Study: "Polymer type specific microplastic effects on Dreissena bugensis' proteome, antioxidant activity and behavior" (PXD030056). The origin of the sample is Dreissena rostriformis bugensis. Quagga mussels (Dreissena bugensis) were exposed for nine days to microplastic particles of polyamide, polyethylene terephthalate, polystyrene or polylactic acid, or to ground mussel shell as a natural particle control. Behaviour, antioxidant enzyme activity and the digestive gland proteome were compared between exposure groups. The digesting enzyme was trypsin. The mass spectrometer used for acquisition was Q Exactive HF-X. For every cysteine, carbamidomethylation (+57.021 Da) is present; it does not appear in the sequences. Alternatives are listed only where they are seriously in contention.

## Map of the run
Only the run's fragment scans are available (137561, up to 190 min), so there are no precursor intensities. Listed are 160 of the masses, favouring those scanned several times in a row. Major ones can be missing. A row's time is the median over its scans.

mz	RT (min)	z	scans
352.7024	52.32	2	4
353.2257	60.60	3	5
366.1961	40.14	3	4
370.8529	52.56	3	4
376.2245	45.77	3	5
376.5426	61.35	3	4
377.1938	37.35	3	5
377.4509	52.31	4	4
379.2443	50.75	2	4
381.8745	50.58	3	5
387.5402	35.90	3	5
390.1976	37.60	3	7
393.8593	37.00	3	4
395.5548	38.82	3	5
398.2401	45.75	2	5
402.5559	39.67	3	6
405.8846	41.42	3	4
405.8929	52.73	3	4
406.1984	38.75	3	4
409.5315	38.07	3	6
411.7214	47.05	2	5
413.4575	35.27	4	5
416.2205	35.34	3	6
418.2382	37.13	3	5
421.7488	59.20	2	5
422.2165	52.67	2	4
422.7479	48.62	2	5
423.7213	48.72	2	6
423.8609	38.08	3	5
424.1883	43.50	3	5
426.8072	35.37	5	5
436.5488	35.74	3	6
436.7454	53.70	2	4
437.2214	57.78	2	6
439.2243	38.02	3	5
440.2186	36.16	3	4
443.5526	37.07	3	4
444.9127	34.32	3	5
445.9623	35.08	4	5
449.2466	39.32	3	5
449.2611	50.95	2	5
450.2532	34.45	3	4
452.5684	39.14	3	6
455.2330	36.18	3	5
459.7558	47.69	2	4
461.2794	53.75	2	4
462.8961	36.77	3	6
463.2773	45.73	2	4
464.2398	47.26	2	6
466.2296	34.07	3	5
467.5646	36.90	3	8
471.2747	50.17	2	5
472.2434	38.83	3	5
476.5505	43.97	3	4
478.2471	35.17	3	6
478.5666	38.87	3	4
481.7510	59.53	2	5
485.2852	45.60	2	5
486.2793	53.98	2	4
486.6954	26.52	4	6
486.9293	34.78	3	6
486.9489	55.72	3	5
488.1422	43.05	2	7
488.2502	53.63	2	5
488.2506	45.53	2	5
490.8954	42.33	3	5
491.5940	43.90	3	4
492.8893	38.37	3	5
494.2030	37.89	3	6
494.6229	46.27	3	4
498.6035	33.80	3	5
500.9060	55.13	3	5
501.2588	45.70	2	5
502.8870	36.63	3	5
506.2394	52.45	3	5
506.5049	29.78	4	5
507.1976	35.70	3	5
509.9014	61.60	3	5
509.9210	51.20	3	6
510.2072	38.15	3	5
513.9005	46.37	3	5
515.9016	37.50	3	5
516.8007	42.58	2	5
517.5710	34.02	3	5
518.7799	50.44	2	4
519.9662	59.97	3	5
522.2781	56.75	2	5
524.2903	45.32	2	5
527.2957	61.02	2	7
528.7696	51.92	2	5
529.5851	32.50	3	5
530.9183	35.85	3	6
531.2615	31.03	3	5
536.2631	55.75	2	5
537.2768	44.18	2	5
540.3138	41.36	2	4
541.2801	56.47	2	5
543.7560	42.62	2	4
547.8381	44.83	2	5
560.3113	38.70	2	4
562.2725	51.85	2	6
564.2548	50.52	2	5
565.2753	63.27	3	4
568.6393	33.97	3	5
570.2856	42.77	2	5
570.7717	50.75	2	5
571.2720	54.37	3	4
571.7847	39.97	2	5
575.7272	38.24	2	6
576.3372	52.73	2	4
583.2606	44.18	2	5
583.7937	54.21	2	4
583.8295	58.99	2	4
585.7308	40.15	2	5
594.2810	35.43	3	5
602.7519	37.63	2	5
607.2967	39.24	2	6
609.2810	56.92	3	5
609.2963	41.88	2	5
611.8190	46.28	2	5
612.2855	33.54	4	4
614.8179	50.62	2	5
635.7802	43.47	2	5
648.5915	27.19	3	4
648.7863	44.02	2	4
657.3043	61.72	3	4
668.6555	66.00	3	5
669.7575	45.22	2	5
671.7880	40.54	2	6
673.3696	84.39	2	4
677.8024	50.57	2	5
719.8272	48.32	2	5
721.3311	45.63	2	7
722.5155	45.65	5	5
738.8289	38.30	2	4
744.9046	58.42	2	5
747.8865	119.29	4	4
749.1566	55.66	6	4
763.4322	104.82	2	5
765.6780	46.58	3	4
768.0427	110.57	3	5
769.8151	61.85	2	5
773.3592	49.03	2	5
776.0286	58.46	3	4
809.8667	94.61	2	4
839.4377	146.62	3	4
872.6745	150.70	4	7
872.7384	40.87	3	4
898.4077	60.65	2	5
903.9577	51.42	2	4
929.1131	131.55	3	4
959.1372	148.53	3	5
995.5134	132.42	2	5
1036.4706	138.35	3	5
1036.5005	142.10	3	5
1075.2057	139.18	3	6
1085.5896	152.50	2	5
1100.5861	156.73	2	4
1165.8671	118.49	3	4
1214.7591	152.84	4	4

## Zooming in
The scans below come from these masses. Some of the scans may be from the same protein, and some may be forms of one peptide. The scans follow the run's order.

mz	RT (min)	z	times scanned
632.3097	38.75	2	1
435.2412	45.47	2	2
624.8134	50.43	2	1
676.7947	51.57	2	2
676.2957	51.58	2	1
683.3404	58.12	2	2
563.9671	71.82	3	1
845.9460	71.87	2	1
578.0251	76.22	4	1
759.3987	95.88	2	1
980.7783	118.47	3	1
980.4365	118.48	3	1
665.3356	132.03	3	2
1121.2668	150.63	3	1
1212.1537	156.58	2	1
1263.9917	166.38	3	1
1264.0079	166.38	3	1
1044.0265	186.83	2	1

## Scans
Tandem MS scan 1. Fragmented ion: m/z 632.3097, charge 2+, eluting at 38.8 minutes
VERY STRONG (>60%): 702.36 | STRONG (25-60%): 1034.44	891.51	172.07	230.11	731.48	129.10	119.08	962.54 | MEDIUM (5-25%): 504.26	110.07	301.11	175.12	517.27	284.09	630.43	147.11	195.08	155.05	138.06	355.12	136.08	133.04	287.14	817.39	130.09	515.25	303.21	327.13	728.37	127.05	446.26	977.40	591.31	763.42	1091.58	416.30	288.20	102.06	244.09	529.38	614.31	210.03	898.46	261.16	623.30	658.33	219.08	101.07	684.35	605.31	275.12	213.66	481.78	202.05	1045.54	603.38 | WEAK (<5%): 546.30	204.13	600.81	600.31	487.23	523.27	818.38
Match: AM[Oxidation]FGLHGQTTGK (prob. 90%)
From: small monomeric GTPase (DPMN_032545, A0A9D4M4X2, Dreissena polymorpha)
Marked peaks:
- y1, 147.11
- y2, 204.13
- y6, 591.31
- y7, 728.37
- y9, 898.46
- y10, 1045.54
- y10²⁺, 523.27
- b2, 219.08
- y1-H2O, 129.10
- y1-NH3, 130.09
- y5-NH3, 517.27
- prec-H2O²⁺, 623.30
- imm(Q), 101.07
- imm(H), 110.07

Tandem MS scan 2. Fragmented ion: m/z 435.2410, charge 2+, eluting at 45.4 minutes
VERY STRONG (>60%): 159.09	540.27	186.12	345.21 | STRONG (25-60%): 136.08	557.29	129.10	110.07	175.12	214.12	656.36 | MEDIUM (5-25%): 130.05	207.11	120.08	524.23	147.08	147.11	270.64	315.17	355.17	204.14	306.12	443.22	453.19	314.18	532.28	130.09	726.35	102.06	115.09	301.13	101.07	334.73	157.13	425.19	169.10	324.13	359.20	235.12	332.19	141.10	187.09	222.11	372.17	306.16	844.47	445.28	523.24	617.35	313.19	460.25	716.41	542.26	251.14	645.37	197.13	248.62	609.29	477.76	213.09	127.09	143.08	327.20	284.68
Match: NVVPDPTK (prob. 99%)
From: N(4)-(beta-N-acetylglucosaminyl)-L-asparaginase (DPMN_116186, A0A9D4KNX2, Dreissena polymorpha)
Marked peaks:
- y1, 147.11
- y3, 345.21
- y4, 460.25
- y5, 557.29
- y6, 656.36
- b2, 214.12
- b3, 313.19
- y1-H2O, 129.10
- y1-NH3, 130.09
- y3-H2O, 327.20
- y4-NH3, 443.22
- y4-NH3²⁺, 222.11
- y5-NH3, 540.27
- y5-NH3²⁺, 270.64
- a2, 186.12

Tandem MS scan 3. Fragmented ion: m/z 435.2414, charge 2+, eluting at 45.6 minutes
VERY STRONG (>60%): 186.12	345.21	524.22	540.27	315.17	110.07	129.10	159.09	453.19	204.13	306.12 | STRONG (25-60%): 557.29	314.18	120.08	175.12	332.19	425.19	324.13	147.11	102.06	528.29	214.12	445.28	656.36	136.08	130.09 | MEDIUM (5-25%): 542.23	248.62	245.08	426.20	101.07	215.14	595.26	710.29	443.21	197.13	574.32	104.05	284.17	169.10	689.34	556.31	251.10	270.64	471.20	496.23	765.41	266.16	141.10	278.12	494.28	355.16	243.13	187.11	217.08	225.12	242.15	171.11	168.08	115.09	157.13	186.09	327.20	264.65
Same precursor as scan 2 and at about the same time. Recurring here: that scan's b2, y1, y3, y5 and y6.
Match: NVVPDPTK (prob. 99%)
From: N(4)-(beta-N-acetylglucosaminyl)-L-asparaginase (DPMN_116186, A0A9D4KNX2, Dreissena polymorpha)
Marked peaks:
- y1, 147.11
- y3, 345.21
- y5, 557.29
- y6, 656.36
- b2, 214.12
- y1-H2O, 129.10
- y1-NH3, 130.09
- y3-H2O, 327.20
- y4-NH3, 443.21
- y5-NH3, 540.27
- a2, 186.12
Probable co-eluting peptide: EGHFAADEIQGK (3+, m/z 434.54): y2 204.13, b3 324.13, y3 332.19, y4 445.28, b4 471.20, b5 542.23, y5 574.32, y6 689.34

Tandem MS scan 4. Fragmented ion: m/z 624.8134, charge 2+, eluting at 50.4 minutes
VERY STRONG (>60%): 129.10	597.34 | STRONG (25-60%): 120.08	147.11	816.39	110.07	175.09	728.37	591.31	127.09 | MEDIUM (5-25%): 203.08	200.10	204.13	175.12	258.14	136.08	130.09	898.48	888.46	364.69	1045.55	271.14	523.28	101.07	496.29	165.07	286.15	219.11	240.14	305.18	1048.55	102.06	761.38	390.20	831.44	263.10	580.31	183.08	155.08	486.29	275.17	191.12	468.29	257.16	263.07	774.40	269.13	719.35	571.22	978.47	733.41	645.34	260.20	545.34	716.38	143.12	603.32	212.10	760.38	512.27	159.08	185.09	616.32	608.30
Match: AMFGLHGQTTGK as its M+1 isotope (prob. 99%)
From: small monomeric GTPase (DPMN_032545, A0A9D4M4X2, Dreissena polymorpha)
Marked peaks:
- y1, 147.11
- y2, 204.13
- y3, 305.18
- y6, 591.31
- y7, 728.37
- y7²⁺, 364.69
- y9, 898.48
- y10, 1045.55
- y10²⁺, 523.28
- b2, 203.08
- y1-H2O, 129.10
- y1-NH3, 130.09
- a2, 175.09
- imm(Q), 101.07
- imm(H), 110.07
- imm(F), 120.08

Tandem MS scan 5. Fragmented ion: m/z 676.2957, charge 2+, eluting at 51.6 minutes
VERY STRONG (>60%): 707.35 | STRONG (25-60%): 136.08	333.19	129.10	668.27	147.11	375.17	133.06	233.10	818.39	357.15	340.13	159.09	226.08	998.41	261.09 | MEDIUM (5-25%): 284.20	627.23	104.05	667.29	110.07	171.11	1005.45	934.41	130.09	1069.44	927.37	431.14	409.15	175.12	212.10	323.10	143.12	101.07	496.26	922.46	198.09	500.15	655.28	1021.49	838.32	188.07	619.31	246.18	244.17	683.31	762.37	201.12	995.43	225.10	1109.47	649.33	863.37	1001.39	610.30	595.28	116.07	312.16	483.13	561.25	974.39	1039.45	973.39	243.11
Match: QNNCQPNYWK (prob. 99%)
From: N(4)-(beta-N-acetylglucosaminyl)-L-asparaginase (DPMN_116186, A0A9D4KNX2, Dreissena polymorpha)
Marked peaks:
- y1, 147.11
- y2, 333.19
- y3, 496.26
- y4, 610.30
- y5, 707.35
- y7, 995.43
- y8, 1109.47
- b2, 243.11
- b3, 357.15
- y1-H2O, 129.10
- y1-NH3, 130.09
- y6-NH3, 818.39
- b2-H2O, 225.10
- b2-NH3, 226.08
- b3-NH3, 340.13
- b4-NH3, 500.15
- b5-H2O, 627.23
- b7-H2O, 838.32
- b8-H2O, 1001.39
- a1, 101.07
- prec-H2O²⁺, 667.29
- PN internal, 212.10
- PNY internal, 375.17
- PNYW internal, 561.25
- imm(Y), 136.08
- imm(W), 159.09

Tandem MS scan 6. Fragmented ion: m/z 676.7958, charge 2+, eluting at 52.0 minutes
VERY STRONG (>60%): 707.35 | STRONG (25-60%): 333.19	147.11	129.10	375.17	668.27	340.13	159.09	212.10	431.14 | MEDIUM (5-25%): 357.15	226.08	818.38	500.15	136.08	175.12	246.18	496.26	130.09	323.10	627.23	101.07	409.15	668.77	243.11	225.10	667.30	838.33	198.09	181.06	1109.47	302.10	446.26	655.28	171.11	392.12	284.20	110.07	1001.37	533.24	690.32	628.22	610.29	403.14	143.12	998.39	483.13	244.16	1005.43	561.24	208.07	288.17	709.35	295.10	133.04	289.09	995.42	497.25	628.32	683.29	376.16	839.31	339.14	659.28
Match: QNNCQPNYWK as its M+1 isotope (prob. 99%)
From: N(4)-(beta-N-acetylglucosaminyl)-L-asparaginase (DPMN_116186, A0A9D4KNX2, Dreissena polymorpha)
Marked peaks:
- y1, 147.11
- y2, 333.19
- y3, 496.26
- y4, 610.29
- y5, 707.35
- y7, 995.42
- y8, 1109.47
- b2, 243.11
- b3, 357.15
- y1-H2O, 129.10
- y1-NH3, 130.09
- y5-NH3, 690.32
- y6-NH3, 818.38
- b2-H2O, 225.10
- b2-NH3, 226.08
- b3-H2O, 339.14
- b3-NH3, 340.13
- b4-NH3, 500.15
- b5-H2O, 627.23
- b5-NH3, 628.22
- b7-H2O, 838.33
- b7-NH3, 839.31
- b8-H2O, 1001.37
- a1, 101.07
- prec-H2O²⁺, 667.30
- PN internal, 212.10
- CQ internal, 289.09
- PNY internal, 375.17
- NCQ internal, 403.14
- PNYW internal, 561.24
- imm(C(cam)), 133.04
- imm(Y), 136.08
- imm(W), 159.09

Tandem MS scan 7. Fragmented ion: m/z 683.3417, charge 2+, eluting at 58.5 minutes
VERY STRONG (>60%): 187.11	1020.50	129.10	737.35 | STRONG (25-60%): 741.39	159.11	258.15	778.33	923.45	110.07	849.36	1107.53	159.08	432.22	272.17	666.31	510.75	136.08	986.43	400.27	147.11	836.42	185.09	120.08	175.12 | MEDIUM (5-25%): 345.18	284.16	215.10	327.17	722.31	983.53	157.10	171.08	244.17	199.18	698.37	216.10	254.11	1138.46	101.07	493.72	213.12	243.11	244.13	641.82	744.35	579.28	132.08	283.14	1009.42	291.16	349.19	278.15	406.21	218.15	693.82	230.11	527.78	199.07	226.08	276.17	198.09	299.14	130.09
Match: TGVSPSVATAEAM[Oxidation]K as its M+1 isotope (prob. 99%)
From: N(4)-(beta-N-acetylglucosaminyl)-L-asparaginase (DPMN_116186, A0A9D4KNX2, Dreissena polymorpha)
Marked peaks:
- y1, 147.11
- y6, 666.31
- y7, 737.35
- y8, 836.42
- y9, 923.45
- y10, 1020.50
- y10²⁺, 510.75
- y11, 1107.53
- b2, 159.08
- b3, 258.15
- b4, 345.18
- y1-H2O, 129.10
- y1-NH3, 130.09
- b4-H2O, 327.17
- GVS internal, 244.13
- VSP internal, 284.16

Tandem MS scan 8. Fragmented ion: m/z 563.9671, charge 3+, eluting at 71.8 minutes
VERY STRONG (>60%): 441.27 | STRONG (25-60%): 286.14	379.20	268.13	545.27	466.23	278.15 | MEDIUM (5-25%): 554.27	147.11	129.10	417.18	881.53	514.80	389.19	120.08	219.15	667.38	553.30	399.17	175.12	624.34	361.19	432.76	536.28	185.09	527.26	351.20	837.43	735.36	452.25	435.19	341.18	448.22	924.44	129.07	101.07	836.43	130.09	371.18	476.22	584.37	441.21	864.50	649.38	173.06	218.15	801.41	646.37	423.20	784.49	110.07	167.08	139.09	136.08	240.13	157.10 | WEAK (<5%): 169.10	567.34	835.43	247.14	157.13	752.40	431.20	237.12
Match: TTHTLLVGDQATSFAK (prob. 99%)
From: N(4)-(beta-N-acetylglucosaminyl)-L-asparaginase (DPMN_116186, A0A9D4KNX2, Dreissena polymorpha)
Marked peaks:
- y1, 147.11
- y2, 218.15
- y4, 452.25
- y5, 553.30
- y6, 624.34
- y7, 752.40
- y9, 924.44
- b4, 441.21
- b6, 667.38
- y1-H2O, 129.10
- y1-NH3, 130.09
- y7-NH3, 735.36
- b2-H2O, 185.09
- b4-H2O, 423.20
- b5-H2O, 536.28
- imm(Q), 101.07
- imm(H), 110.07
- imm(F), 120.08

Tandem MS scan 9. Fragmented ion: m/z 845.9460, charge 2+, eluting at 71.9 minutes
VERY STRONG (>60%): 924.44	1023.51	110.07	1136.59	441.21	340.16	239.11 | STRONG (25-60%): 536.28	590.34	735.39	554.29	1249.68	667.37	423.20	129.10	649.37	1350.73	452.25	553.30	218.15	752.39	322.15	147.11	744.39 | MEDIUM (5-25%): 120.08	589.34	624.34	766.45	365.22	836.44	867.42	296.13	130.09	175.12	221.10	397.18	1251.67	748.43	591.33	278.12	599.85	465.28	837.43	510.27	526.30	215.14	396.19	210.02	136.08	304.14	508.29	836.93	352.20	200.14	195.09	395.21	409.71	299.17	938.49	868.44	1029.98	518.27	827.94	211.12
Match: TTHTLLVGDQATSFAK as its M+1 isotope (prob. 99%)
From: N(4)-(beta-N-acetylglucosaminyl)-L-asparaginase (DPMN_116186, A0A9D4KNX2, Dreissena polymorpha)
Marked peaks:
- y1, 147.11
- y2, 218.15
- y3, 365.22
- y4, 452.25
- y5, 553.30
- y6, 624.34
- y7, 752.39
- y8, 867.42
- y9, 924.44
- y10, 1023.51
- y11, 1136.59
- y12, 1249.68
- y13, 1350.73
- y14²⁺, 744.39
- b3, 340.16
- b4, 441.21
- b5, 554.29
- b6, 667.37
- b7, 766.45
- b9, 938.49
- y1-H2O, 129.10
- y1-NH3, 130.09
- y2-H2O, 200.14
- y14-H2O²⁺, 735.39
- b3-H2O, 322.15
- b4-H2O, 423.20
- b5-H2O, 536.28
- b6-H2O, 649.37
- b7-H2O, 748.43
- a5, 526.30
- prec-H2O²⁺, 836.44
- prec-NH3²⁺, 836.93
- TH-CO internal, 211.12
- TL internal, 215.14
- TH-H2O internal, 221.10
- TH internal, 239.11
- HTL internal, 352.20
- HTLL internal, 465.28
- imm(H), 110.07
- imm(F), 120.08
- prec-NH3²⁺ isotope, 837.43

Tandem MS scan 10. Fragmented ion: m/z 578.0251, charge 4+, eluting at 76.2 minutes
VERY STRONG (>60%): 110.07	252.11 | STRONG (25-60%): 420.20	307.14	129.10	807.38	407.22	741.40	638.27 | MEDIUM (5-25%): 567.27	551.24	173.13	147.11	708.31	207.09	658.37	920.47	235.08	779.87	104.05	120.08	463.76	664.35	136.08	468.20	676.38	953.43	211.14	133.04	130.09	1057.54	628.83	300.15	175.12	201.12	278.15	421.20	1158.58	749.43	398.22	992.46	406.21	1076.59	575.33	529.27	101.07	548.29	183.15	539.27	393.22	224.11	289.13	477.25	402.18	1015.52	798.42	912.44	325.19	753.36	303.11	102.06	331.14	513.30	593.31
Match: MAQHVPTLHPTSEELSMGGMR (prob. 90%)
From: small monomeric GTPase (DPMN_032545, A0A9D4M4X2, Dreissena polymorpha)
Marked peaks:
- y1, 175.12
- y4, 420.20
- y5, 551.24
- y6, 638.27
- b3, 331.14
- b4, 468.20
- b5, 567.27
- b9, 1015.52
- b14²⁺, 779.87
- y2-NH3, 289.13
- y17-H2O²⁺, 912.44
- a5, 539.27
- imm(Q), 101.07
- imm(E), 102.06
- imm(M), 104.05
- imm(H), 110.07

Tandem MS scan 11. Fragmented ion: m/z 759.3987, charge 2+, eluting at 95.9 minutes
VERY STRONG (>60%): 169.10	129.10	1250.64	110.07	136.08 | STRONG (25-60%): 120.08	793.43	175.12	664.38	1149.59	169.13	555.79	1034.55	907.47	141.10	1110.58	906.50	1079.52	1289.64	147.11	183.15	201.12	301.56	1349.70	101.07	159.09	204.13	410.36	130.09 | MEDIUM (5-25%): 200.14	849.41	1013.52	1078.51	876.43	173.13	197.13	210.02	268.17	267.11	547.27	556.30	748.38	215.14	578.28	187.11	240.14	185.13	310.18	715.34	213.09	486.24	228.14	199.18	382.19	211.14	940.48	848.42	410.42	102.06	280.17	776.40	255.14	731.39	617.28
Match: APVTDQLEYVNLR (prob. 99%)
From: Peptidase S1 domain-containing protein (DPMN_181289, A0A9D4DF04, Dreissena polymorpha)
Marked peaks:
- y1, 175.12
- y5, 664.38
- y6, 793.43
- y7, 906.50
- y8, 1034.55
- y9, 1149.59
- y10, 1250.64
- y11, 1349.70
- b2, 169.10
- b3, 268.17
- y6-NH3, 776.40
- a2, 141.10
- imm(Q), 101.07
- imm(E), 102.06
- imm(Y), 136.08

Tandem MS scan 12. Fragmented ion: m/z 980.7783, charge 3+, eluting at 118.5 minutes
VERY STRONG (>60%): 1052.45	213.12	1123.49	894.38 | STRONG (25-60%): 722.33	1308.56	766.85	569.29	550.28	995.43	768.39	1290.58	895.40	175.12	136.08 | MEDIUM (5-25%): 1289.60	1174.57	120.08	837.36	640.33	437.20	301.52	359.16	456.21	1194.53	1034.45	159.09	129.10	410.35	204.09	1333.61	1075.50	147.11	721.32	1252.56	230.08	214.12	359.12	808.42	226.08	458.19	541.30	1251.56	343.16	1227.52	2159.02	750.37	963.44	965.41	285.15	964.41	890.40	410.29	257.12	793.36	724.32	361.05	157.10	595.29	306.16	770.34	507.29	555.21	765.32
Match: VGDSPIAGAGSYVDNEVGGAAGTGDGDIMMR as its M+1 isotope (prob. 99%)
From: N(4)-(beta-N-acetylglucosaminyl)-L-asparaginase (DPMN_116186, A0A9D4KNX2, Dreissena polymorpha)
Marked peaks:
- y1, 175.12
- y2, 306.16
- y3, 437.20
- y4, 550.28
- y6, 722.33
- y7, 837.36
- y8, 894.38
- y9, 995.43
- y10, 1052.45
- y11, 1123.49
- y12, 1194.53
- y13, 1251.56
- y14, 1308.56
- b2, 157.10
- b4, 359.16
- b5, 456.21
- b6, 569.29
- b7, 640.33
- b9, 768.39
- b12, 1075.50
- b13, 1174.57
- b14, 1289.60
- y10-H2O, 1034.45
- y14-H2O, 1290.58
- b9-H2O, 750.37
- a2, 129.10
- a6, 541.30
- DN internal, 230.08
- AGAG internal, 257.12
- VGGA internal, 285.15
- DNE internal, 359.12
- VDNE internal, 458.19
- imm(Y), 136.08
- y13 isotope, 1252.56

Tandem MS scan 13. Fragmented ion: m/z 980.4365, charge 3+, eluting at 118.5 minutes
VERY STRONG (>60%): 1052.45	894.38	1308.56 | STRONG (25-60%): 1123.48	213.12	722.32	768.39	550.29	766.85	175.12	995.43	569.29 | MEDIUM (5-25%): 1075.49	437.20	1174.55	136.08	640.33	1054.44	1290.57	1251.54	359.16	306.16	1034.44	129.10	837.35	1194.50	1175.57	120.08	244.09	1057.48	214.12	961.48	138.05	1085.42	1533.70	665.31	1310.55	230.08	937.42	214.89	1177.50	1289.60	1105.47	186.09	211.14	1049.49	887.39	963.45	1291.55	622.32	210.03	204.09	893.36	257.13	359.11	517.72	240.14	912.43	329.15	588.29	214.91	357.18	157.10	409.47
Match: VGDSPIAGAGSYVDNEVGGAAGTGDGDIMMR (prob. 90%)
From: N(4)-(beta-N-acetylglucosaminyl)-L-asparaginase (DPMN_116186, A0A9D4KNX2, Dreissena polymorpha)
Marked peaks:
- y1, 175.12
- y2, 306.16
- y3, 437.20
- y4, 550.29
- y5, 665.31
- y6, 722.32
- y7, 837.35
- y8, 894.38
- y9, 995.43
- y10, 1052.45
- y11, 1123.48
- y12, 1194.50
- y13, 1251.54
- y14, 1308.56
- b2, 157.10
- b4, 359.16
- b6, 569.29
- b7, 640.33
- b9, 768.39
- b11, 912.43
- b12, 1075.49
- b14, 1289.60
- y10-H2O, 1034.44
- y10-H2O²⁺, 517.72
- y11-H2O, 1105.47
- y12-NH3, 1177.50
- y14-H2O, 1290.57
- y14-NH3, 1291.55
- b7-H2O, 622.32
- b12-H2O, 1057.48
- a2, 129.10
- GAG internal, 186.09
- PI internal, 211.14
- VGG internal, 214.12
- DN internal, 230.08
- NE internal, 244.09
- AGAG internal, 257.13
- imm(Y), 136.08

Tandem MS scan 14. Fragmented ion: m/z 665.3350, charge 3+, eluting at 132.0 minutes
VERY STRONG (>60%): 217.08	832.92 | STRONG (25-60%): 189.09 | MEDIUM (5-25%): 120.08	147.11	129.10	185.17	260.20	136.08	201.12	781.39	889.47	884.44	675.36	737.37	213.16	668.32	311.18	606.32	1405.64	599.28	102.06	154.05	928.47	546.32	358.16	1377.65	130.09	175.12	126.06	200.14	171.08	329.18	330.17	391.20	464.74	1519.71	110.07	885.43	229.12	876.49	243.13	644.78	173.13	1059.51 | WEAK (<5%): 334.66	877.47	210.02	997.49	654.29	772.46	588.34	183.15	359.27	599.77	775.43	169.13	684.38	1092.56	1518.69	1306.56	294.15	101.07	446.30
Match: SELPGRPMELFMCSVLK (prob. 99%)
From: small monomeric GTPase (DPMN_032545, A0A9D4M4X2, Dreissena polymorpha)
Marked peaks:
- y1, 147.11
- y2, 260.20
- y3, 359.27
- y4, 446.30
- y5, 606.32
- y6, 737.37
- y7, 884.44
- y14²⁺, 832.92
- y15²⁺, 889.47
- b2, 217.08
- b3, 330.17
- b9, 997.49
- y1-H2O, 129.10
- y1-NH3, 130.09
- b10-H2O, 1092.56
- a2, 189.09
- VL-CO internal, 185.17
- VL internal, 213.16
- EL internal, 243.13
- PGR internal, 311.18
- PGRPME internal, 668.32
- imm(E), 102.06
- imm(F), 120.08

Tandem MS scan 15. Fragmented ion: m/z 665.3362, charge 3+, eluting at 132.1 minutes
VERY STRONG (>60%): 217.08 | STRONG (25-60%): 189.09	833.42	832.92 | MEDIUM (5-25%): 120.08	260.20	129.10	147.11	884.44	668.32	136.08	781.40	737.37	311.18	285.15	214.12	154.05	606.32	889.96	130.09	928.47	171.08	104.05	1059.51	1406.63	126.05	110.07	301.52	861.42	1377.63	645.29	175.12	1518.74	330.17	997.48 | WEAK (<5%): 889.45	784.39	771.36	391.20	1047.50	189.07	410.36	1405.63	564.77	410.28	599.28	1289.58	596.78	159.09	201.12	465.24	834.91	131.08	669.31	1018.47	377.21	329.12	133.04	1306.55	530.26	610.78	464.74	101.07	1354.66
The same precursor as scan 14 and at about the same time. The peaks in common include scan 14's b9, y1, y2, y5, y6, y7, y14²⁺ and y15²⁺.
Match: SELPGRPMELFMCSVLK (prob. 99%)
From: small monomeric GTPase (DPMN_032545, A0A9D4M4X2, Dreissena polymorpha)
Marked peaks:
- y1, 147.11
- y2, 260.20
- y5, 606.32
- y6, 737.37
- y7, 884.44
- y11, 1354.66
- y13²⁺, 784.39
- y14²⁺, 832.92
- y15²⁺, 889.45
- b2, 217.08
- b3, 330.17
- b9, 997.48
- y1-H2O, 129.10
- y1-NH3, 130.09
- y11-NH3²⁺, 669.31
- a2, 189.09
- PGR internal, 311.18
- PGRPME internal, 668.32
- imm(M), 104.05
- imm(F), 120.08
- imm(C(cam)), 133.04
- y14²⁺ isotope, 833.42
- y15²⁺ isotope, 889.96

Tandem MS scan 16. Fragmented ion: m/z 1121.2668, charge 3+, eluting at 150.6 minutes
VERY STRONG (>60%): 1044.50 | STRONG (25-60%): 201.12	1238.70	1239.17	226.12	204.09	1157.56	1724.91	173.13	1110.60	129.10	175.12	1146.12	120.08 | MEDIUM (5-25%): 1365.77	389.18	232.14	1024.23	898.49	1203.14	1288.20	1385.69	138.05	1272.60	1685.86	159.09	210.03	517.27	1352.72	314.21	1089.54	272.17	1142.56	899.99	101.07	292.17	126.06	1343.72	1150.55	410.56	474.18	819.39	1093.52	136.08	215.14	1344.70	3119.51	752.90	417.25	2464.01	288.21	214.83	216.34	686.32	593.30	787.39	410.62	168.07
Match: SLLTDEQVANAPVLILGNKIDIPGAASEDEIR (prob. 90%)
From: small monomeric GTPase (DPMN_032545, A0A9D4M4X2, Dreissena polymorpha)
Marked peaks:
- y1, 175.12
- y2, 288.21
- y3, 417.25
- y7, 819.39
- y10, 1044.50
- y11, 1157.56
- y12, 1272.60
- y13, 1385.69
- y21²⁺, 1110.60
- y22²⁺, 1146.12
- y23²⁺, 1203.14
- y24²⁺, 1238.70
- y25²⁺, 1288.20
- b2, 201.12
- b3, 314.21
- b7, 787.39
- b11, 1142.56
- y26-NH3²⁺, 1343.72
- a2, 173.13
- PGA internal, 226.12
- TDEQ internal, 474.18
- imm(Q), 101.07

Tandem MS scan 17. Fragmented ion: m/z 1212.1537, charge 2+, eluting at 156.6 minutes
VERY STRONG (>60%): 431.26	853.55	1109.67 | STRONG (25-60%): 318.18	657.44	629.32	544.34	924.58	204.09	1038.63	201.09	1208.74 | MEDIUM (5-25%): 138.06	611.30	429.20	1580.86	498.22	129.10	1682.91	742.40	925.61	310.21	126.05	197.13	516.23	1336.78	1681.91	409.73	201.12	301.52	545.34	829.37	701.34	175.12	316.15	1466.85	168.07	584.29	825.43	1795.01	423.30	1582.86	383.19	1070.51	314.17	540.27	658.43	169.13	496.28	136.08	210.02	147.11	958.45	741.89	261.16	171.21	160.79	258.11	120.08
Match: AELDSLLTDEQVANAPVLILGNK (prob. 99%)
From: small monomeric GTPase (DPMN_032545, A0A9D4M4X2, Dreissena polymorpha)
Marked peaks:
- y1, 147.11
- y2, 261.16
- y3, 318.18
- y4, 431.26
- y5, 544.34
- y6, 657.44
- y8, 853.55
- y9, 924.58
- y10, 1038.63
- y11, 1109.67
- y12, 1208.74
- y13, 1336.78
- y15, 1580.86
- y16, 1681.91
- y17, 1795.01
- b2, 201.09
- b3, 314.17
- b4, 429.20
- b5, 516.23
- b6, 629.32
- b7, 742.40
- y1-H2O, 129.10
- b5-H2O, 498.22
- b6-H2O, 611.30
- b8-H2O, 825.43
- PV-CO internal, 169.13
- PV internal, 197.13
- SL internal, 201.12
- PVL internal, 310.21
- LDS internal, 316.15
- PVLI internal, 423.30
- y16 isotope, 1682.91

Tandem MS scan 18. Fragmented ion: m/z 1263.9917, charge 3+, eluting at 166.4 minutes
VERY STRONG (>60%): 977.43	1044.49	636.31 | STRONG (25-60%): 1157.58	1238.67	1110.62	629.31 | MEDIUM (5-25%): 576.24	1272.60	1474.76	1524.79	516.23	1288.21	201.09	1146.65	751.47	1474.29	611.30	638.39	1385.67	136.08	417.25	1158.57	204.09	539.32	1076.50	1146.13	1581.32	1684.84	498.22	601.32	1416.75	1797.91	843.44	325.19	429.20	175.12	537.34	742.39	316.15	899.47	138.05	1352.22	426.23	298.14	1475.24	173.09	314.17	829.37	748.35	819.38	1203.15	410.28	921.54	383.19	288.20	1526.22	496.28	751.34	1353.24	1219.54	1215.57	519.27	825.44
Compared with scan 16, this peptide measures about 428.17 Da heavier. Shared peaks include that scan's y7, y10, y11, y12, y21²⁺, y22²⁺, y24²⁺ and y25²⁺. Moved by the same mass: that scan's b2 to 629.31 (b6 here), b3 to 742.39 (b7 here), b7 to 1215.57 (b11 here).
Match: AELDSLLTDEQVANAPVLILGNKIDIPGAASEDEIR (prob. 99%)
From: small monomeric GTPase (DPMN_032545, A0A9D4M4X2, Dreissena polymorpha)
Marked peaks:
- y1, 175.12
- y2, 288.20
- y3, 417.25
- y6, 748.35
- y7, 819.38
- y10, 1044.49
- y11, 1157.58
- y12, 1272.60
- y16, 1684.84
- y17, 1797.91
- y17²⁺, 899.47
- y21²⁺, 1110.62
- y22²⁺, 1146.13
- y24²⁺, 1238.67
- y25²⁺, 1288.21
- y26²⁺, 1352.22
- y27²⁺, 1416.75
- y28²⁺, 1474.29
- y29²⁺, 1524.79
- y30²⁺, 1581.32
- b2, 201.09
- b3, 314.17
- b4, 429.20
- b5, 516.23
- b6, 629.31
- b7, 742.39
- b8, 843.44
- b11, 1215.57
- b13, 1385.67
- b23²⁺, 1203.15
- b5-H2O, 498.22
- b6-H2O, 611.30
- b8-H2O, 825.44
- a2, 173.09
- a6, 601.32
- LDS-H2O internal, 298.14
- LDS internal, 316.15
- DIPG internal, 383.19

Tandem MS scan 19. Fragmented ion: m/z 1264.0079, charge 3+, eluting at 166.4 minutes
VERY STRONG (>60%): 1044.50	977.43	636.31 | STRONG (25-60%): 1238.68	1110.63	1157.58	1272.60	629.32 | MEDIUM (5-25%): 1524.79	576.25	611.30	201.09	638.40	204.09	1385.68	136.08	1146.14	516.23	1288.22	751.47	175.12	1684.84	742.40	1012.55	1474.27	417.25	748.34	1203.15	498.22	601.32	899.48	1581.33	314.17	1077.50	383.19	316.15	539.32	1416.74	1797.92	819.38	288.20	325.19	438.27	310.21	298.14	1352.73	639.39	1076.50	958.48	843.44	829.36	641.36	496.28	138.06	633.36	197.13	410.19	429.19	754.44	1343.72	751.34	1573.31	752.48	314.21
The same precursor as scan 18 and at about the same time. The peaks in common include that scan's y21²⁺, y22²⁺, y24²⁺, y25²⁺, y27²⁺, y28²⁺, y29²⁺ and y30²⁺.
Match: AELDSLLTDEQVANAPVLILGNKIDIPGAASEDEIR (prob. 90%)
From: small monomeric GTPase (DPMN_032545, A0A9D4M4X2, Dreissena polymorpha)
Marked peaks:
- y1, 175.12
- y2, 288.20
- y3, 417.25
- y6, 748.34
- y7, 819.38
- y7²⁺, 410.19
- y10, 1044.50
- y11, 1157.58
- y12, 1272.60
- y16, 1684.84
- y17, 1797.92
- y17²⁺, 899.48
- y19²⁺, 1012.55
- y21²⁺, 1110.63
- y22²⁺, 1146.14
- y24²⁺, 1238.68
- y25²⁺, 1288.22
- y27²⁺, 1416.74
- y28²⁺, 1474.27
- y29²⁺, 1524.79
- y30²⁺, 1581.33
- b2, 201.09
- b3, 314.17
- b4, 429.19
- b5, 516.23
- b6, 629.32
- b7, 742.40
- b8, 843.44
- b9, 958.48
- b13, 1385.68
- b23²⁺, 1203.15
- y26-NH3²⁺, 1343.72
- b5-H2O, 498.22
- b6-H2O, 611.30
- a6, 601.32
- PV internal, 197.13
- LDS-H2O internal, 298.14
- PVL internal, 310.21
- SLL internal, 314.21
- LDS internal, 316.15
- DIPG internal, 383.19

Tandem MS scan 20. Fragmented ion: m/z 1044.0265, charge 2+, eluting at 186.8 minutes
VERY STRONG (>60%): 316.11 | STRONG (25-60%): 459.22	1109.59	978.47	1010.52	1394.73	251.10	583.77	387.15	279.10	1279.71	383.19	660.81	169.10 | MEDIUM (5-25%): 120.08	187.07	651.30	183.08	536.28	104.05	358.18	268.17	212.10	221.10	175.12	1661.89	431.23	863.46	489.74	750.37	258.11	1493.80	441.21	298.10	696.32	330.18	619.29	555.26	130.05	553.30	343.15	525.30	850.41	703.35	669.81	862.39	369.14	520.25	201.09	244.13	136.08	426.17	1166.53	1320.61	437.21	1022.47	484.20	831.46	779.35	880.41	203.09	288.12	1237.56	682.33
Match: DYFPAVDGIVFLVDVFDR (prob. 99%)
From: small monomeric GTPase (DPMN_032545, A0A9D4M4X2, Dreissena polymorpha)
Marked peaks:
- y1, 175.12
- y3, 437.21
- y4, 536.28
- y5, 651.30
- y6, 750.37
- y7, 863.46
- y8, 1010.52
- y9, 1109.59
- y11, 1279.71
- y12, 1394.73
- y13, 1493.80
- y15, 1661.89
- y15²⁺, 831.46
- b2, 279.10
- b3, 426.17
- a2, 251.10
- PAV internal, 268.17
- PAVD internal, 383.19
- PAVDGI internal, 553.30
- imm(F), 120.08
- imm(Y), 136.08

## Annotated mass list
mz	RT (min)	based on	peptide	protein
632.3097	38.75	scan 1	AM[Oxidation]FGLHGQTTGK	small monomeric GTPase (A0A9D4M4X2)
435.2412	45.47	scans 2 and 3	NVVPDPTK	N(4)-(beta-N-acetylglucosaminyl)-L-asparaginase (A0A9D4KNX2)
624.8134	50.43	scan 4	AMFGLHGQTTGK as its M+1 isotope	small monomeric GTPase (A0A9D4M4X2)
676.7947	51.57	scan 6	QNNCQPNYWK as its M+1 isotope	N(4)-(beta-N-acetylglucosaminyl)-L-asparaginase (A0A9D4KNX2)
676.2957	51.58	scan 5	QNNCQPNYWK	N(4)-(beta-N-acetylglucosaminyl)-L-asparaginase (A0A9D4KNX2)
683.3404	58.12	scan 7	TGVSPSVATAEAM[Oxidation]K as its M+1 isotope	N(4)-(beta-N-acetylglucosaminyl)-L-asparaginase (A0A9D4KNX2)
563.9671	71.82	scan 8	TTHTLLVGDQATSFAK	N(4)-(beta-N-acetylglucosaminyl)-L-asparaginase (A0A9D4KNX2)
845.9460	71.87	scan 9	TTHTLLVGDQATSFAK as its M+1 isotope	N(4)-(beta-N-acetylglucosaminyl)-L-asparaginase (A0A9D4KNX2)
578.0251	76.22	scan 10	MAQHVPTLHPTSEELSMGGMR	small monomeric GTPase (A0A9D4M4X2)
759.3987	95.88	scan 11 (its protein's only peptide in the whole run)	APVTDQLEYVNLR	Peptidase S1 domain-containing protein (A0A9D4DF04) (rests on one peptide)
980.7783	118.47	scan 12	VGDSPIAGAGSYVDNEVGGAAGTGDGDIMMR as its M+1 isotope	N(4)-(beta-N-acetylglucosaminyl)-L-asparaginase (A0A9D4KNX2)
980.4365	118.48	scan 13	VGDSPIAGAGSYVDNEVGGAAGTGDGDIMMR	N(4)-(beta-N-acetylglucosaminyl)-L-asparaginase (A0A9D4KNX2)
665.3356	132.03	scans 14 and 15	SELPGRPMELFMCSVLK	small monomeric GTPase (A0A9D4M4X2)
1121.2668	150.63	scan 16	SLLTDEQVANAPVLILGNKIDIPGAASEDEIR	small monomeric GTPase (A0A9D4M4X2)
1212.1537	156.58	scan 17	AELDSLLTDEQVANAPVLILGNK	small monomeric GTPase (A0A9D4M4X2)
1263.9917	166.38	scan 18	AELDSLLTDEQVANAPVLILGNKIDIPGAASEDEIR	small monomeric GTPase (A0A9D4M4X2)
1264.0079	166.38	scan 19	AELDSLLTDEQVANAPVLILGNKIDIPGAASEDEIR	small monomeric GTPase (A0A9D4M4X2)
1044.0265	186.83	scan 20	DYFPAVDGIVFLVDVFDR	small monomeric GTPase (A0A9D4M4X2)

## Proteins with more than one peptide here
- Scans 1, 4, 10, 14, 15, 16, 17, 18, 19 and 20: 7 peptides of small monomeric GTPase (DPMN_032545, A0A9D4M4X2, Dreissena polymorpha). These scans cover residues 45-65, 83-100, 108-155 and 161-177 of its 193 residues.
- Scans 2, 3, 5, 6, 7, 8, 9, 12 and 13: 5 peptides of N(4)-(beta-N-acetylglucosaminyl)-L-asparaginase (DPMN_116186, A0A9D4KNX2, Dreissena polymorpha). These scans cover residues 122-137, 160-177, 241-271 and 284-297 of its 349 residues.